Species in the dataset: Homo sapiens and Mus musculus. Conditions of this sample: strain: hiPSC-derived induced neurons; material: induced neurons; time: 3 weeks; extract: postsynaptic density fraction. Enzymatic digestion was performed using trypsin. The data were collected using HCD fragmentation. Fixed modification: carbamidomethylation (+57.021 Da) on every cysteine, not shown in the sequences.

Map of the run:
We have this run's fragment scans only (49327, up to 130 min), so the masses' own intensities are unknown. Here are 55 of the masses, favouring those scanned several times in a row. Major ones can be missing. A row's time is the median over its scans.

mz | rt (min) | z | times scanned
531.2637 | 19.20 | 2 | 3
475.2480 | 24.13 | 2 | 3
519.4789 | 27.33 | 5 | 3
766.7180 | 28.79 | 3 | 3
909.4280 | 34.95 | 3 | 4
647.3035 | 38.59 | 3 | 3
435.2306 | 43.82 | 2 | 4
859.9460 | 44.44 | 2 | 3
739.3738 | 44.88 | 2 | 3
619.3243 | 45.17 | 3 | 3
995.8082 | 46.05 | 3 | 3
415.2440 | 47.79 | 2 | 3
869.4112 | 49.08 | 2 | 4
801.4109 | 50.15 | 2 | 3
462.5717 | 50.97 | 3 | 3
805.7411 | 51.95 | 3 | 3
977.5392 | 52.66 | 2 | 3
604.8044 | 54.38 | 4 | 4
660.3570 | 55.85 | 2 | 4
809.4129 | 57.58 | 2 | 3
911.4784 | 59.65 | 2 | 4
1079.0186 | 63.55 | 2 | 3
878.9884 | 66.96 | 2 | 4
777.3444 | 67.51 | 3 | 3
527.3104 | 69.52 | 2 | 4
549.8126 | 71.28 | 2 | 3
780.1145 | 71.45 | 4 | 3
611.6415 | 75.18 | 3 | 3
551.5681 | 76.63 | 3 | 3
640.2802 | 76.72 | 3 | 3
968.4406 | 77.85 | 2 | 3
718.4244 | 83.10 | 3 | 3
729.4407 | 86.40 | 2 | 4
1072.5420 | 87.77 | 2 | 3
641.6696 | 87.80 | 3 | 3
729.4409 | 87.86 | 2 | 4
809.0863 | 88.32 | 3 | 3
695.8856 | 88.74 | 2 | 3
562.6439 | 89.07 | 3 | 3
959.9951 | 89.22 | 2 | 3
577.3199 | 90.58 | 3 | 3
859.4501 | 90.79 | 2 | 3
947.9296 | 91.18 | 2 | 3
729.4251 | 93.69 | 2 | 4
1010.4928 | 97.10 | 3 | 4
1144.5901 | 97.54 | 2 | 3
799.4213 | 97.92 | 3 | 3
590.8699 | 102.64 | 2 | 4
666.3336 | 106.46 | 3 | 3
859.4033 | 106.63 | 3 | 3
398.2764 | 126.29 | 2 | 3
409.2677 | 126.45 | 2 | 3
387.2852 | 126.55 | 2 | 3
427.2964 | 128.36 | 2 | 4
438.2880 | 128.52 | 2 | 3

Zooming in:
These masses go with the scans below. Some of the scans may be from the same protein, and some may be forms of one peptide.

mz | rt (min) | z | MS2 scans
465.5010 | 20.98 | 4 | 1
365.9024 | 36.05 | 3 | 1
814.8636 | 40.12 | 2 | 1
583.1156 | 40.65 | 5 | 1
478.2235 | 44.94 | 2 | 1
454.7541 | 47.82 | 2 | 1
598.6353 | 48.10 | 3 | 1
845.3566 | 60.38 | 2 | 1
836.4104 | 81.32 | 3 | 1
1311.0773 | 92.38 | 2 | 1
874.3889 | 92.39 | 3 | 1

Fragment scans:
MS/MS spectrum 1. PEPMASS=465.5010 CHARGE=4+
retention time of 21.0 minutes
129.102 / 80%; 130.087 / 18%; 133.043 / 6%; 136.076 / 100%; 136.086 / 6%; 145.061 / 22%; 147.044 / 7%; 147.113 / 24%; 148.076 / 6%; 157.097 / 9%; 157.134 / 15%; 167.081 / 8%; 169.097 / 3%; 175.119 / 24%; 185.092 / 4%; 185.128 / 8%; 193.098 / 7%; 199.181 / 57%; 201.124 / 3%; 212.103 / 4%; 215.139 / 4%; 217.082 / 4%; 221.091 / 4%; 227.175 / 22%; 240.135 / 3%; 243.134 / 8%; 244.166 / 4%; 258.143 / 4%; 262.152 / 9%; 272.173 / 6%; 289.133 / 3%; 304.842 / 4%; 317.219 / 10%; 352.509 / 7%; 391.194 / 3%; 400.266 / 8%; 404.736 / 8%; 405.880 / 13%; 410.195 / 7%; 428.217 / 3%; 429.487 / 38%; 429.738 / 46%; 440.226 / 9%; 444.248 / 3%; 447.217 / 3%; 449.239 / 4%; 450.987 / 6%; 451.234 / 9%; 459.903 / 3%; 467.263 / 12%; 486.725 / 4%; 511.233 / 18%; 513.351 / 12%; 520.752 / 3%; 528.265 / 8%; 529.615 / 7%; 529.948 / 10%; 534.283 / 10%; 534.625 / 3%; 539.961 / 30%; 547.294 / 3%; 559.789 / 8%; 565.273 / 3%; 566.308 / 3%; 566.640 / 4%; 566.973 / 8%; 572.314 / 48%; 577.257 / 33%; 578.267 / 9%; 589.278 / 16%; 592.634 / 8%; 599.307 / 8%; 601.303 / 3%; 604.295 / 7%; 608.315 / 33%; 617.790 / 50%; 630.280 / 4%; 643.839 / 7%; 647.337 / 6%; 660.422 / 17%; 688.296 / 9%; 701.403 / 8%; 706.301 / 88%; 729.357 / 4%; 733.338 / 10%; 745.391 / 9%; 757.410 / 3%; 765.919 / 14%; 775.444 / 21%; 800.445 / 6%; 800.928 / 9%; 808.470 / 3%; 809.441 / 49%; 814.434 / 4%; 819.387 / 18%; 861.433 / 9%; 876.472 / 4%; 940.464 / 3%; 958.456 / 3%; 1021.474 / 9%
Peak annotations: 147.113 y1+; 244.166 y2+; 400.266 y3+; 513.351 y4+; 660.422 y5+; 775.444 y6+; 701.403 y11++; 765.919 y12++; 809.441 y13++; 539.961 y13+++; 572.314 y14+++; 429.487 y14++++; 145.061 b2+; 129.102 y1-H2O+; 130.087 y1-NH3+; 757.410 y12-NH3++; 800.928 y13-NH3++; 429.738 y14++++ M+1
Potential peptides: {"GSPSEVRENKDFIRPK": "firm"}
Source protein: Serine/threonine-protein kinase DCLK1 (DCLK1, O15075)

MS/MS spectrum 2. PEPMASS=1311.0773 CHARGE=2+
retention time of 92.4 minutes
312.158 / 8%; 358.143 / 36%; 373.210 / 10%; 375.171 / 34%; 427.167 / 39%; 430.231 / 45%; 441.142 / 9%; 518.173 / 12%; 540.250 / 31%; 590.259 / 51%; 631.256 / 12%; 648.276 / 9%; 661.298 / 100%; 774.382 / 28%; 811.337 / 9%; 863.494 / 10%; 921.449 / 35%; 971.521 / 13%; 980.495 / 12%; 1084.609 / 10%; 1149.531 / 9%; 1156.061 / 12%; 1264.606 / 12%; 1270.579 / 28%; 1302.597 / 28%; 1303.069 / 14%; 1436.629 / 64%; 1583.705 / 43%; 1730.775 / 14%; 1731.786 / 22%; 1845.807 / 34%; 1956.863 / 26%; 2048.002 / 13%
Peak annotations: 373.210 y3+; 430.231 y4+; 590.259 y5+; 661.298 y6+; 774.382 y7+; 921.449 y8+; 1436.629 y13+; 1583.705 y14+; 1730.775 y15+; 1845.807 y16+; 375.171 b3+; 648.276 b5+; 358.143 b3-NH3+; 518.173 b4-NH3+; 631.256 b5-NH3+; 1731.786 y15+ M+1
Potential peptides: {"QVM(ox)CLQDFFGDDDIFIACGPEK": "firm"}
Source protein: Serine/threonine-protein kinase DCLK1 (DCLK1, O15075)

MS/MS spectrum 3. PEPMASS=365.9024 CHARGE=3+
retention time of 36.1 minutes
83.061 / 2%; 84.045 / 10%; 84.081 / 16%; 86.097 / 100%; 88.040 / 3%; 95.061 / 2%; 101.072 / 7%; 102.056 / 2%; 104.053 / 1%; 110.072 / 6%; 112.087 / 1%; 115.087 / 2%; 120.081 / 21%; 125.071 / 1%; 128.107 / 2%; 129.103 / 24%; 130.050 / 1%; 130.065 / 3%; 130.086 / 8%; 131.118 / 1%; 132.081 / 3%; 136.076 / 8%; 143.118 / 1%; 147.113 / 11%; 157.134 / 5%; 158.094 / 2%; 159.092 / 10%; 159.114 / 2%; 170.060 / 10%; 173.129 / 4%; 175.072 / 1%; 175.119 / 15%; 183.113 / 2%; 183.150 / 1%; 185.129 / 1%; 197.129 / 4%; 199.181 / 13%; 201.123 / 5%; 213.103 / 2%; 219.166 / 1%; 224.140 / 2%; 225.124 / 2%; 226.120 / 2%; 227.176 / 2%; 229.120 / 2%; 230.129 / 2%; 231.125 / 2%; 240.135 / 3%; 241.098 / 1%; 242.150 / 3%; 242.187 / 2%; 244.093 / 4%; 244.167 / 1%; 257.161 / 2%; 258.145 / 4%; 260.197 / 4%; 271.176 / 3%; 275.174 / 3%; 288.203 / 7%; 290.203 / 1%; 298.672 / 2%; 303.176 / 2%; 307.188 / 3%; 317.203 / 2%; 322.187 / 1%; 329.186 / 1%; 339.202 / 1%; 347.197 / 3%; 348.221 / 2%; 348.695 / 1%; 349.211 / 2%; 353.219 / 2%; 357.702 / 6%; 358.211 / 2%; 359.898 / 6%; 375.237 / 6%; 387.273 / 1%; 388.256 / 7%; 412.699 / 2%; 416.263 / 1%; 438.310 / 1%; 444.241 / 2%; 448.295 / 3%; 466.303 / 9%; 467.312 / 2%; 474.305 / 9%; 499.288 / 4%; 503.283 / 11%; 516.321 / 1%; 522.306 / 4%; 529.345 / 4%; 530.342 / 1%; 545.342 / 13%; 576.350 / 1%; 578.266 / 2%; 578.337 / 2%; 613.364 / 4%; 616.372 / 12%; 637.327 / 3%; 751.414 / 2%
Peak annotations: 147.113 y1+; 275.174 y2+; 388.256 y3+; 516.321 y4+; 613.364 y5+; 307.188 y5++; 242.150 b2+; 129.103 y1-H2O+; 130.086 y1-NH3+; 257.161 y2-H2O+; 258.145 y2-NH3+; 499.288 y4-NH3+; 298.672 y5-NH3++; 224.140 b2-H2O+; 225.124 b2-NH3+; 353.219 b3-NH3+; 466.303 b4-NH3+; 101.072 a1+; 359.898 prec-H2O+++; 339.202 int(LPQ); 84.045 Imm-Q-NH3; 84.081 Imm-K-NH3; 86.097 Imm-L/I
Potential peptides: {"QLKLPQIQK": "firm"}
Source protein: Charged multivesicular body protein 2a (CHMP2A, O43633)

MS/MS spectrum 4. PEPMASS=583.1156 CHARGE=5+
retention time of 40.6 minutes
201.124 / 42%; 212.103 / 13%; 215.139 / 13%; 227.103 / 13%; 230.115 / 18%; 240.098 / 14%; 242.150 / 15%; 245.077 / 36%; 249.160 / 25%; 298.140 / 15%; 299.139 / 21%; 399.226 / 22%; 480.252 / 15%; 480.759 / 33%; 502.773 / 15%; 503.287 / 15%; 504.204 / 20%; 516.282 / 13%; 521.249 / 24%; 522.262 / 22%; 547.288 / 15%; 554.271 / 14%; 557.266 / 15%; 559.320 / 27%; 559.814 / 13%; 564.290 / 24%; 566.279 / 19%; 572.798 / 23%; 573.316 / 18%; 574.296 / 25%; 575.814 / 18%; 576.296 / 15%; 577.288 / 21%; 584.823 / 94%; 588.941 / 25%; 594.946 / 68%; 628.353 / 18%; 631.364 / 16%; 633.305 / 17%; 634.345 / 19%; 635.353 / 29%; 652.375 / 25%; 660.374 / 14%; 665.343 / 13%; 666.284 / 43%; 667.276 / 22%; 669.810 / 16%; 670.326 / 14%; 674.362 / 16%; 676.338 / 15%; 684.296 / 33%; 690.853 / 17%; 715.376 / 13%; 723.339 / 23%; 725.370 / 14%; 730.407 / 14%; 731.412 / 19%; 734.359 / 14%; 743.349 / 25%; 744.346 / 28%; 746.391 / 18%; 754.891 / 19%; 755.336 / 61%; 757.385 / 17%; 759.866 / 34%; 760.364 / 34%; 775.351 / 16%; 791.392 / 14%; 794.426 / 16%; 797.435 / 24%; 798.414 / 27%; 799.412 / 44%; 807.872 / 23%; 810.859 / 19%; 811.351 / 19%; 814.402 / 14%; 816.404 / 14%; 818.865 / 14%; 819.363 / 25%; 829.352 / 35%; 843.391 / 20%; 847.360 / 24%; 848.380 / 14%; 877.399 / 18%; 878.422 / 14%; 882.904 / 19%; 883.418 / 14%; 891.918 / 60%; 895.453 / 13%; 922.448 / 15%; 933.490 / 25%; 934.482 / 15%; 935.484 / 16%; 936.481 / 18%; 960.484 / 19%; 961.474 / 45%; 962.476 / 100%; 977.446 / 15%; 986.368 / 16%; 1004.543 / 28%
Peak annotations: 547.288 y4+; 660.374 y5+; 731.412 y6+; 933.490 y8+; 1004.543 y9+; 502.773 y9++; 559.320 y10++; 652.375 y12++; 730.407 y14++; 635.353 y19+++; 690.853 b13++; 754.891 b15++; 746.391 b15-NH3++
Potential peptides: {"KHFNTGPKPNSTAAGVSVIATTALDKER with an M+1 precursor": "fair"}
Source protein: Serine/threonine-protein kinase DCLK1 (DCLK1, O15075), if the peptide is right

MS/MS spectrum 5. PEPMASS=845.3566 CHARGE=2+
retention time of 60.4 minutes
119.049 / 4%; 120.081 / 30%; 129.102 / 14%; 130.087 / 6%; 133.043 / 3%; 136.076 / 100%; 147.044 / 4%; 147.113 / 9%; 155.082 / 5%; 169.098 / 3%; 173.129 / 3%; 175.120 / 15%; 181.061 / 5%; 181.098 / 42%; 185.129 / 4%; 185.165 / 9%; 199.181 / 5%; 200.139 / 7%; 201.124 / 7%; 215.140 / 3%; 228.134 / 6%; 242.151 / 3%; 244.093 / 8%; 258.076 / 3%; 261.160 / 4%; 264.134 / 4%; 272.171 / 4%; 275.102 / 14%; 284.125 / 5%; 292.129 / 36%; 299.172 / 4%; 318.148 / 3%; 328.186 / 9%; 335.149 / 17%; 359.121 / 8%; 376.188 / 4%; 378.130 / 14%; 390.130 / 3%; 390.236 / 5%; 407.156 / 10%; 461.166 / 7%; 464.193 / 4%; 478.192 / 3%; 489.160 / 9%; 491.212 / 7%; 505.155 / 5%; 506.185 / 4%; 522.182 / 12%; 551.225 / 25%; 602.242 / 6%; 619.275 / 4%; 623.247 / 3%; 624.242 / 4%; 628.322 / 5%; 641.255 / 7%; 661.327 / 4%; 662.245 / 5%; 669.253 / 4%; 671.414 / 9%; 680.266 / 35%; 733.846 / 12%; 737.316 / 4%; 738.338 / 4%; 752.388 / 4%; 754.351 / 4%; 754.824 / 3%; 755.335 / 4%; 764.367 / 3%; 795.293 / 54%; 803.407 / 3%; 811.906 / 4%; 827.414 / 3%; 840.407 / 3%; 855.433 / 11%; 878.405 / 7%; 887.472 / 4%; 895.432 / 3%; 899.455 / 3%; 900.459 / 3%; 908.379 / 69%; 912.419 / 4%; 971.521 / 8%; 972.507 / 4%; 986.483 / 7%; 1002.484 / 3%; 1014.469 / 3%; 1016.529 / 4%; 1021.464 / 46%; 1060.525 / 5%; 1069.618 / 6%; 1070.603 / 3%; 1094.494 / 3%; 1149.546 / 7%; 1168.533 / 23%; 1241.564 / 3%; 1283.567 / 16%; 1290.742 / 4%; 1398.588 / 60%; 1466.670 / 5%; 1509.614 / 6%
Peak annotations: 175.120 y1+; 335.149 y2+; 464.193 y3+; 551.225 y4+; 680.266 y5+; 795.293 y6+; 908.379 y7+; 1021.464 y8+; 1168.533 y9+; 1283.567 y10+; 1398.588 y11+; 292.129 b2+; 407.156 b3+; 522.182 b4+; 669.253 b5+; 1509.614 y12-NH3+; 754.824 y12-H2O++; 275.102 b2-NH3+; 390.130 b3-NH3+; 505.155 b4-NH3+; 264.134 a2+; 641.255 a5+; 244.093 int(QD); 261.160 int(FL); 359.121 int(QDD); 376.188 int(DFL); 378.130 int(DDF); 491.212 int(DDFL); 506.185 int(QDDF); 120.081 Imm-F; 133.043 Imm-C(cam); 136.076 Imm-Y
Potential peptides: {"YQDDFLLDESECR": "firm"}
Source protein: Serine/threonine-protein kinase DCLK1 (DCLK1, O15075)
Apparently also in the isolation window: LVDIICDKM(ox)SESLETDPAITAAK (3+), giving 147.113 y1+; 328.186 b3+; 390.236 y4+; 671.414 y7+; 1016.529 y10+

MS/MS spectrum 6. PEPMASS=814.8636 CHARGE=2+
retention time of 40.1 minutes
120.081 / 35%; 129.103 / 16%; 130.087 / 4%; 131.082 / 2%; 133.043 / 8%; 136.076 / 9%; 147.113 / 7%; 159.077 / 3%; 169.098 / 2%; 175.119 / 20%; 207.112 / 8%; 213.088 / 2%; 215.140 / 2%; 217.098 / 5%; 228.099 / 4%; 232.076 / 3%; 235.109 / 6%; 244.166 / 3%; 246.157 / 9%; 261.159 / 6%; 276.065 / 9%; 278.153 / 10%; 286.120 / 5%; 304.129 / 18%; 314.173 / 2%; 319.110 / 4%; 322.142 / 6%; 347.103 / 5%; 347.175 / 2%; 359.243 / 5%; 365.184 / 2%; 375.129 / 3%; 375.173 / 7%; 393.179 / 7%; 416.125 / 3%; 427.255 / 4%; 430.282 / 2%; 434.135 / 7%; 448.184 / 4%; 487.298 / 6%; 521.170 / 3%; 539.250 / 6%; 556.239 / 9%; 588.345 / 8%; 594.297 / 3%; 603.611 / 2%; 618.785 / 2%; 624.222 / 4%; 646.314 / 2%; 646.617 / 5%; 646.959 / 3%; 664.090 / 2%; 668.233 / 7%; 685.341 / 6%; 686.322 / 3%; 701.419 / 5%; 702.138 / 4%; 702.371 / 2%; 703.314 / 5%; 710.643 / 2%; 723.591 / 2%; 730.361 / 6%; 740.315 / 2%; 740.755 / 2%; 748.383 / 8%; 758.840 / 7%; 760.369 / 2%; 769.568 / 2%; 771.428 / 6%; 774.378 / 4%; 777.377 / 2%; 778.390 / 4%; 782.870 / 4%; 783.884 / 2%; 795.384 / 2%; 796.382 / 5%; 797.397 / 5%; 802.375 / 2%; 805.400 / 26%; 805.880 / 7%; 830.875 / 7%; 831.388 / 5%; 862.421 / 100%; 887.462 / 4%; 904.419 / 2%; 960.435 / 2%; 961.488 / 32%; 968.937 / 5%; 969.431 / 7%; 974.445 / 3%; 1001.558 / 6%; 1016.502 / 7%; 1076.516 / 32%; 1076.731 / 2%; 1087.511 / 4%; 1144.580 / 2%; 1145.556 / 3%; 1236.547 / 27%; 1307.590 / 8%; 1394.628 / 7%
Peak annotations: 175.119 y1+; 246.157 y2+; 359.243 y3+; 430.282 y4+; 487.298 y5+; 588.345 y6+; 748.383 y7+; 805.400 y8+; 862.421 y9+; 961.488 y10+; 1076.516 y11+; 1236.547 y12+; 618.785 y12++; 1307.590 y13+; 1394.628 y14+; 235.109 b2+; 322.142 b3+; 393.179 b4+; 668.233 b6+; 730.361 y7-H2O+; 217.098 b2-H2O+; 304.129 b3-H2O+; 375.173 b4-H2O+; 207.112 a2+; 365.184 a4+; 131.082 int(SA-CO); 159.077 int(SA); 232.076 int(AC); 276.065 int(CD); 319.110 int(SAC); 347.103 int(ACD); 434.135 int(SACD); 120.081 Imm-F; 133.043 Imm-C(cam)
Potential peptides: {"FSSACDVGGCTGALAR": "firm"}
Source protein: Probable bifunctional dTTP/UTP pyrophosphatase/methyltransferase protein (ASMTL, O95671)

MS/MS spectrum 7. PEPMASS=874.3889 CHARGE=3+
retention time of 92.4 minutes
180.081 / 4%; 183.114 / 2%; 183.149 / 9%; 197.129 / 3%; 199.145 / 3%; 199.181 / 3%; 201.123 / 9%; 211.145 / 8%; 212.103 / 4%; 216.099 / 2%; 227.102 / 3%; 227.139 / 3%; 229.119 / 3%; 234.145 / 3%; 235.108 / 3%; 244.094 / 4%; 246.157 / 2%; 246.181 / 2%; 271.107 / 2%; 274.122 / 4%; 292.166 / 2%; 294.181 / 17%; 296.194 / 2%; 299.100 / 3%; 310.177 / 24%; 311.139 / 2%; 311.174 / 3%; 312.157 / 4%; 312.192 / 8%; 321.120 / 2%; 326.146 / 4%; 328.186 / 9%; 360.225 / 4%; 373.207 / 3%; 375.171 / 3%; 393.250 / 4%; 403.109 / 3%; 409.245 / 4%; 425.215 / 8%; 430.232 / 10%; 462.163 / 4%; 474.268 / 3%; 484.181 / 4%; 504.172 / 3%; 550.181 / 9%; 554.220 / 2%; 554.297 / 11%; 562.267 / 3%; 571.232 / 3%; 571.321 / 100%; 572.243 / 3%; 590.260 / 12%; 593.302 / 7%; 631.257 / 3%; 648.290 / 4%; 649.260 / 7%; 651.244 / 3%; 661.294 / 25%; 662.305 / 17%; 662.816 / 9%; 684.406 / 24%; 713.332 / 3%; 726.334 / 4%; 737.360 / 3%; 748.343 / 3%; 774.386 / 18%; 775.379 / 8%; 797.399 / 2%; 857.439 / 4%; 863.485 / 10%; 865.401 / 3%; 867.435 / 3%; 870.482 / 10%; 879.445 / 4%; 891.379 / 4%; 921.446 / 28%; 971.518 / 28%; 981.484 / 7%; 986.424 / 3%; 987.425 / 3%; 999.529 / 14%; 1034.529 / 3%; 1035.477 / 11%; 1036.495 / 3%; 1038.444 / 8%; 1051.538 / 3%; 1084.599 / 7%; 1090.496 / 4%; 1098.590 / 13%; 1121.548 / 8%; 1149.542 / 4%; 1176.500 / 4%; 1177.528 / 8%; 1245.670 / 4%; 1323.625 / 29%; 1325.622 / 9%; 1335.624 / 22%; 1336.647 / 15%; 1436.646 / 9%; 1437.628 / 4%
Same neutral mass as scan 2, at another charge and at about the same time. The peaks in common include scan 2's b5+, y3+, y4+, y5+, y6+, y7+, y8+ and y13+.
Peak annotations: 373.207 y3+; 430.232 y4+; 590.260 y5+; 661.294 y6+; 774.386 y7+; 921.446 y8+; 1034.529 y9+; 1149.542 y10+; 1436.646 y13+; 987.425 y17++; 375.171 b3+; 648.290 b5+; 891.379 b7+; 1038.444 b8+; 572.243 y5-H2O+; 1035.477 y18-NH3++; 311.174 b3-CH4SO+; 631.257 b5-NH3+
Potential peptides: {"QVM(ox)CLQDFFGDDDIFIACGPEK": "firm"}
Source protein: Serine/threonine-protein kinase DCLK1 (DCLK1, O15075)

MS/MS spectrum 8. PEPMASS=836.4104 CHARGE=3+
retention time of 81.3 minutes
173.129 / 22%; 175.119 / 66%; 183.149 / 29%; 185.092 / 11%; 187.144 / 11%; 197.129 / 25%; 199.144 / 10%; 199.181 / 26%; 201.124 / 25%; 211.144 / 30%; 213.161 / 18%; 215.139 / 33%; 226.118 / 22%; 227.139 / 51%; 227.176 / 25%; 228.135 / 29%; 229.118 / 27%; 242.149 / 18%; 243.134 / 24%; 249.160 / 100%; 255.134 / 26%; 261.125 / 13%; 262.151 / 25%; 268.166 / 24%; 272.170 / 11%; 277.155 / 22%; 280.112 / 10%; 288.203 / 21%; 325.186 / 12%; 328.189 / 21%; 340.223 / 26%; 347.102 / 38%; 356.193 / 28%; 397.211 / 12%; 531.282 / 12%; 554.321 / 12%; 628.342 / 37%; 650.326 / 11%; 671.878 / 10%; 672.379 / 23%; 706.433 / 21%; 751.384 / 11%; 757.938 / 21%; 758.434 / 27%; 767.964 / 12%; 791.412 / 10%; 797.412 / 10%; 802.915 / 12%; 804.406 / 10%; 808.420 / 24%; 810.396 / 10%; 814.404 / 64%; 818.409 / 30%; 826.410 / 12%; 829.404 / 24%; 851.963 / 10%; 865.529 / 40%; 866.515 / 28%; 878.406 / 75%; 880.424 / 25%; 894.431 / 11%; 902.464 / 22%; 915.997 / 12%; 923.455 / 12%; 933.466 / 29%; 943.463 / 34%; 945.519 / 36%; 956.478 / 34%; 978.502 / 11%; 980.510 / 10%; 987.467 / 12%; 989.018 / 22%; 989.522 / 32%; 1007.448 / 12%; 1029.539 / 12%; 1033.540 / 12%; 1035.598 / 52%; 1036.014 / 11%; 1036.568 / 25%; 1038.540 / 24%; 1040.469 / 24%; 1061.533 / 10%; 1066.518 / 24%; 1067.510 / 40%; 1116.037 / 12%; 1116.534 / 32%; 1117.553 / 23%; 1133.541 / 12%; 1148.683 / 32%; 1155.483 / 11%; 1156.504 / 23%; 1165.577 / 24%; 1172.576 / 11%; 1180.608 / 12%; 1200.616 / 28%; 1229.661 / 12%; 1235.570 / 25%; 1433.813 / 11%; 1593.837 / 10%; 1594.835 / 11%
Peak annotations: 1035.598 y8+; 1148.683 y9+; 1433.813 y12+; 1593.837 y13+; 797.412 y13++; 978.502 y16++; 1036.014 y17++; 1116.037 y18++; 1172.576 y19++; 277.155 b2+; 249.160 a2+; 1116.534 y18++ M+1; 1594.835 y13+ M+1
Potential peptides: {"YLCDAYQCADVIWQYGLLKK": "good"}
Source protein: Glutathione S-transferase LANCL1 (LANCL1, O43813)

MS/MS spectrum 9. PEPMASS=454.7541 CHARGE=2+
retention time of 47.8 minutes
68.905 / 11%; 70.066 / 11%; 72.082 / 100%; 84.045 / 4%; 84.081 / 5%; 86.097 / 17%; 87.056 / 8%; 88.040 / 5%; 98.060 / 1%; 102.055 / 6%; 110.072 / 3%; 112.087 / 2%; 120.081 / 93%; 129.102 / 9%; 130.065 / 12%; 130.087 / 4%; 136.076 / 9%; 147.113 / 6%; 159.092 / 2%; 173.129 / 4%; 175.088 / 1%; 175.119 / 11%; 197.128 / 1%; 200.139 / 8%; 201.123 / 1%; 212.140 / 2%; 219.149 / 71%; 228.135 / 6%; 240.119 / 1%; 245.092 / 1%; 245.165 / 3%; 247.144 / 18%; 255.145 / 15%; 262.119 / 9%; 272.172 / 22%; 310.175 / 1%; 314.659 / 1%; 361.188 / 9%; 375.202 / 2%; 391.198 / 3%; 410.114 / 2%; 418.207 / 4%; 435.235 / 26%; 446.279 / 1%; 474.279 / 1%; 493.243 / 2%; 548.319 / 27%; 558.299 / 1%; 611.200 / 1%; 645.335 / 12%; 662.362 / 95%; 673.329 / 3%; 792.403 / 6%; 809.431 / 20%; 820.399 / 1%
Peak annotations: 175.119 y1+; 272.172 y2+; 435.235 y3+; 548.319 y4+; 662.362 y5+; 809.431 y6+; 247.144 b2+; 361.188 b3+; 255.145 y2-NH3+; 418.207 y3-NH3+; 645.335 y5-NH3+; 792.403 y6-NH3+; 219.149 a2+; 200.139 int(NL-CO); 228.135 int(NL); 262.119 int(FN); 375.202 int(FNL); 391.198 int(NLY); 70.066 Imm-P; 72.082 Imm-V; 86.097 Imm-L/I; 87.056 Imm-N; 112.087 Imm-R-NH3; 120.081 Imm-F; 136.076 Imm-Y
Potential peptides: {"VFNLYPR": "firm"}
Source protein: Dihydropyrimidinase-related protein 2 (DPYSL2, Q16555)

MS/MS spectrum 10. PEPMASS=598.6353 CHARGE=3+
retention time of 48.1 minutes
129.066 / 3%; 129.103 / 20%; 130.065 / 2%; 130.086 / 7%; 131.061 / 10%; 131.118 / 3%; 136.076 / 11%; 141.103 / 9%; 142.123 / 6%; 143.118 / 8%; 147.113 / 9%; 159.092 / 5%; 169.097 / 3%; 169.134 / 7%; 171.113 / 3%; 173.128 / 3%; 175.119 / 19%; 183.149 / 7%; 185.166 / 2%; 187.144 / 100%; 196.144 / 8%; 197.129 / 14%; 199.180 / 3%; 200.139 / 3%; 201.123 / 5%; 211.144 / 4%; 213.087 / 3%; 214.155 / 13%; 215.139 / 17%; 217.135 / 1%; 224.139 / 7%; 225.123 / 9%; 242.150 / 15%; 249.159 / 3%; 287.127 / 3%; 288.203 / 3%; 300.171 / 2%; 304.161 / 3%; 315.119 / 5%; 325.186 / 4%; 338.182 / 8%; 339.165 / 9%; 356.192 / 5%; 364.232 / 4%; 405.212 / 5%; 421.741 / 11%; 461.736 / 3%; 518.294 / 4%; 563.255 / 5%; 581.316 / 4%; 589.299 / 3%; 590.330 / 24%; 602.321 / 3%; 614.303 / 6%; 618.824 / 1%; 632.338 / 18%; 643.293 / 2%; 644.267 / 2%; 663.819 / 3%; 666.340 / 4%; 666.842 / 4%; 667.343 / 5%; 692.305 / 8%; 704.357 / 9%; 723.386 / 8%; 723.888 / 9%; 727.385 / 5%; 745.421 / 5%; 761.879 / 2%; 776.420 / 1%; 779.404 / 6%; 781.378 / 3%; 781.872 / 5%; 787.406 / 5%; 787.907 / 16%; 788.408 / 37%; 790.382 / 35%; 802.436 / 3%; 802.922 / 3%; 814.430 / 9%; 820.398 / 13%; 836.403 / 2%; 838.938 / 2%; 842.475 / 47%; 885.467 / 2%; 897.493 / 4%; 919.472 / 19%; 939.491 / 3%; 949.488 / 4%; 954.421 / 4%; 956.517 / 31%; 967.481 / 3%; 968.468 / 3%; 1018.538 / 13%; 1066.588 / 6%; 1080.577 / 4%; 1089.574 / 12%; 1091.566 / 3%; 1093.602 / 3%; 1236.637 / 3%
Peak annotations: 175.119 y1+; 304.161 y2+; 563.255 y4+; 692.305 y5+; 820.398 y6+; 919.472 y7+; 1018.538 y8+; 1089.574 y9+; 1236.637 y10+; 618.824 y10++; 704.357 y12++; 790.382 y14++; 215.139 b2+; 666.842 y11-H2O++; 781.378 y14-H2O++; 781.872 y14-NH3++; 197.129 b2-H2O+; 187.144 a2+; 667.343 y11-H2O++ M+1
Potential peptides: {"TIGDGNFAVVKECVER": "firm"}
Source protein: Serine/threonine-protein kinase DCLK1 (DCLK1, O15075)
Apparently also in the isolation window: QLNPINLTER (2+), giving 242.150 b2+; 356.192 b3+; 405.212 y3+; 518.294 y4+; 632.338 y5+; 745.421 y6+; 842.475 y7+; 956.517 y8+

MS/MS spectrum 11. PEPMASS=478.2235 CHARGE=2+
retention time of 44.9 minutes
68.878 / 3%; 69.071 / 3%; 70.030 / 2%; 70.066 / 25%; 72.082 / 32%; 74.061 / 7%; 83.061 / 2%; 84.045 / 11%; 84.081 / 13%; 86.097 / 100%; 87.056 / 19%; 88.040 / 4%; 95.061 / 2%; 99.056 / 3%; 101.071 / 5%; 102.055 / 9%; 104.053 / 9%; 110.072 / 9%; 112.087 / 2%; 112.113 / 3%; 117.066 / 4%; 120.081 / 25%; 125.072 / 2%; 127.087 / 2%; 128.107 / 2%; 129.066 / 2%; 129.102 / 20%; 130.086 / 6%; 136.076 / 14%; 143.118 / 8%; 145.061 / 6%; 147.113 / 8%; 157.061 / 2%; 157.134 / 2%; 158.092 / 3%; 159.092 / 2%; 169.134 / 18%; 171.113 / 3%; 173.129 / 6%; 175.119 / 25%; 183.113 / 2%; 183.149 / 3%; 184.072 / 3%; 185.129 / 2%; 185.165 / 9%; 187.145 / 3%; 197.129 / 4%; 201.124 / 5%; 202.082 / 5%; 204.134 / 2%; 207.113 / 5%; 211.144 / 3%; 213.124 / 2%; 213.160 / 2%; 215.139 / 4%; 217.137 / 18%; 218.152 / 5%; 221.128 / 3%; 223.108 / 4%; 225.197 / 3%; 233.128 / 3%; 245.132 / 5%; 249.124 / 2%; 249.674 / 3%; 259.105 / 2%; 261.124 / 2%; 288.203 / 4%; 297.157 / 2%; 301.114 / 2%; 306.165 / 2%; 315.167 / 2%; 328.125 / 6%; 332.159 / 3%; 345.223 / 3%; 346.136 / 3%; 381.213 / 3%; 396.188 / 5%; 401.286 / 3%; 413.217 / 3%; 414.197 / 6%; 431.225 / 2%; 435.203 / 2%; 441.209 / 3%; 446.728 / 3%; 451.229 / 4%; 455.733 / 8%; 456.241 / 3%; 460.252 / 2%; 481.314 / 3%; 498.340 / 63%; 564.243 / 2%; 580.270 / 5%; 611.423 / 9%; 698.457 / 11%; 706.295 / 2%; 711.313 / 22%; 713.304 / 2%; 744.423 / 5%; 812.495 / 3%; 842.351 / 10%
Peak annotations: 175.119 y1+; 451.229 y3+; 580.270 y4+; 711.313 y5+; 842.351 y6+; 245.132 b2+; 158.092 y1-NH3+; 217.137 a2+; 84.045 Imm-E-H2O; 86.097 Imm-L/I; 102.055 Imm-E; 104.053 Imm-M; 112.087 Imm-R-NH3; 120.081 Imm-F
Potential peptides: {"IMMEFER": "fair"}
Source protein: Charged multivesicular body protein 2a (CHMP2A, O43633), if the peptide is right
Apparently also in the isolation window: GSNSLPLLR (2+), giving 145.061 b2+; 259.105 b3+; 288.203 y2+; 346.136 b4+; 401.286 y3+; 498.340 y4+; 611.423 y5+; 698.457 y6+; 812.495 y7+

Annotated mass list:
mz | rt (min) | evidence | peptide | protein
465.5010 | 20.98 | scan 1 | GSPSEVRENKDFIRPK | DCLK1
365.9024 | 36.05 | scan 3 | QLKLPQIQK | CHMP2A
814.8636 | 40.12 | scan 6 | FSSACDVGGCTGALAR | ASMTL
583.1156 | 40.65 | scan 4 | KHFNTGPKPNSTAAGVSVIATTALDKER with an M+1 precursor (uncertain) | DCLK1, if the peptide is right
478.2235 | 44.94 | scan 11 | IMMEFER (uncertain) | CHMP2A, if the peptide is right
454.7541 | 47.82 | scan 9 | VFNLYPR | DPYSL2
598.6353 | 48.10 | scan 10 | TIGDGNFAVVKECVER | DCLK1
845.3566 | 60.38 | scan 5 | YQDDFLLDESECR | DCLK1
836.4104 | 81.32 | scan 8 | YLCDAYQCADVIWQYGLLKK | LANCL1
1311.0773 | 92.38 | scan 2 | QVM(ox)CLQDFFGDDDIFIACGPEK | DCLK1
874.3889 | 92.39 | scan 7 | QVM(ox)CLQDFFGDDDIFIACGPEK | DCLK1

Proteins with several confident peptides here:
- Scans 1, 2, 5, 7 and 10: 4 peptides of Serine/threonine-protein kinase DCLK1 (DCLK1, O15075). These scans cover residues 171-186, 241-262, 265-277 and 395-410 of its 740 residues. Scan 4 may belong here too.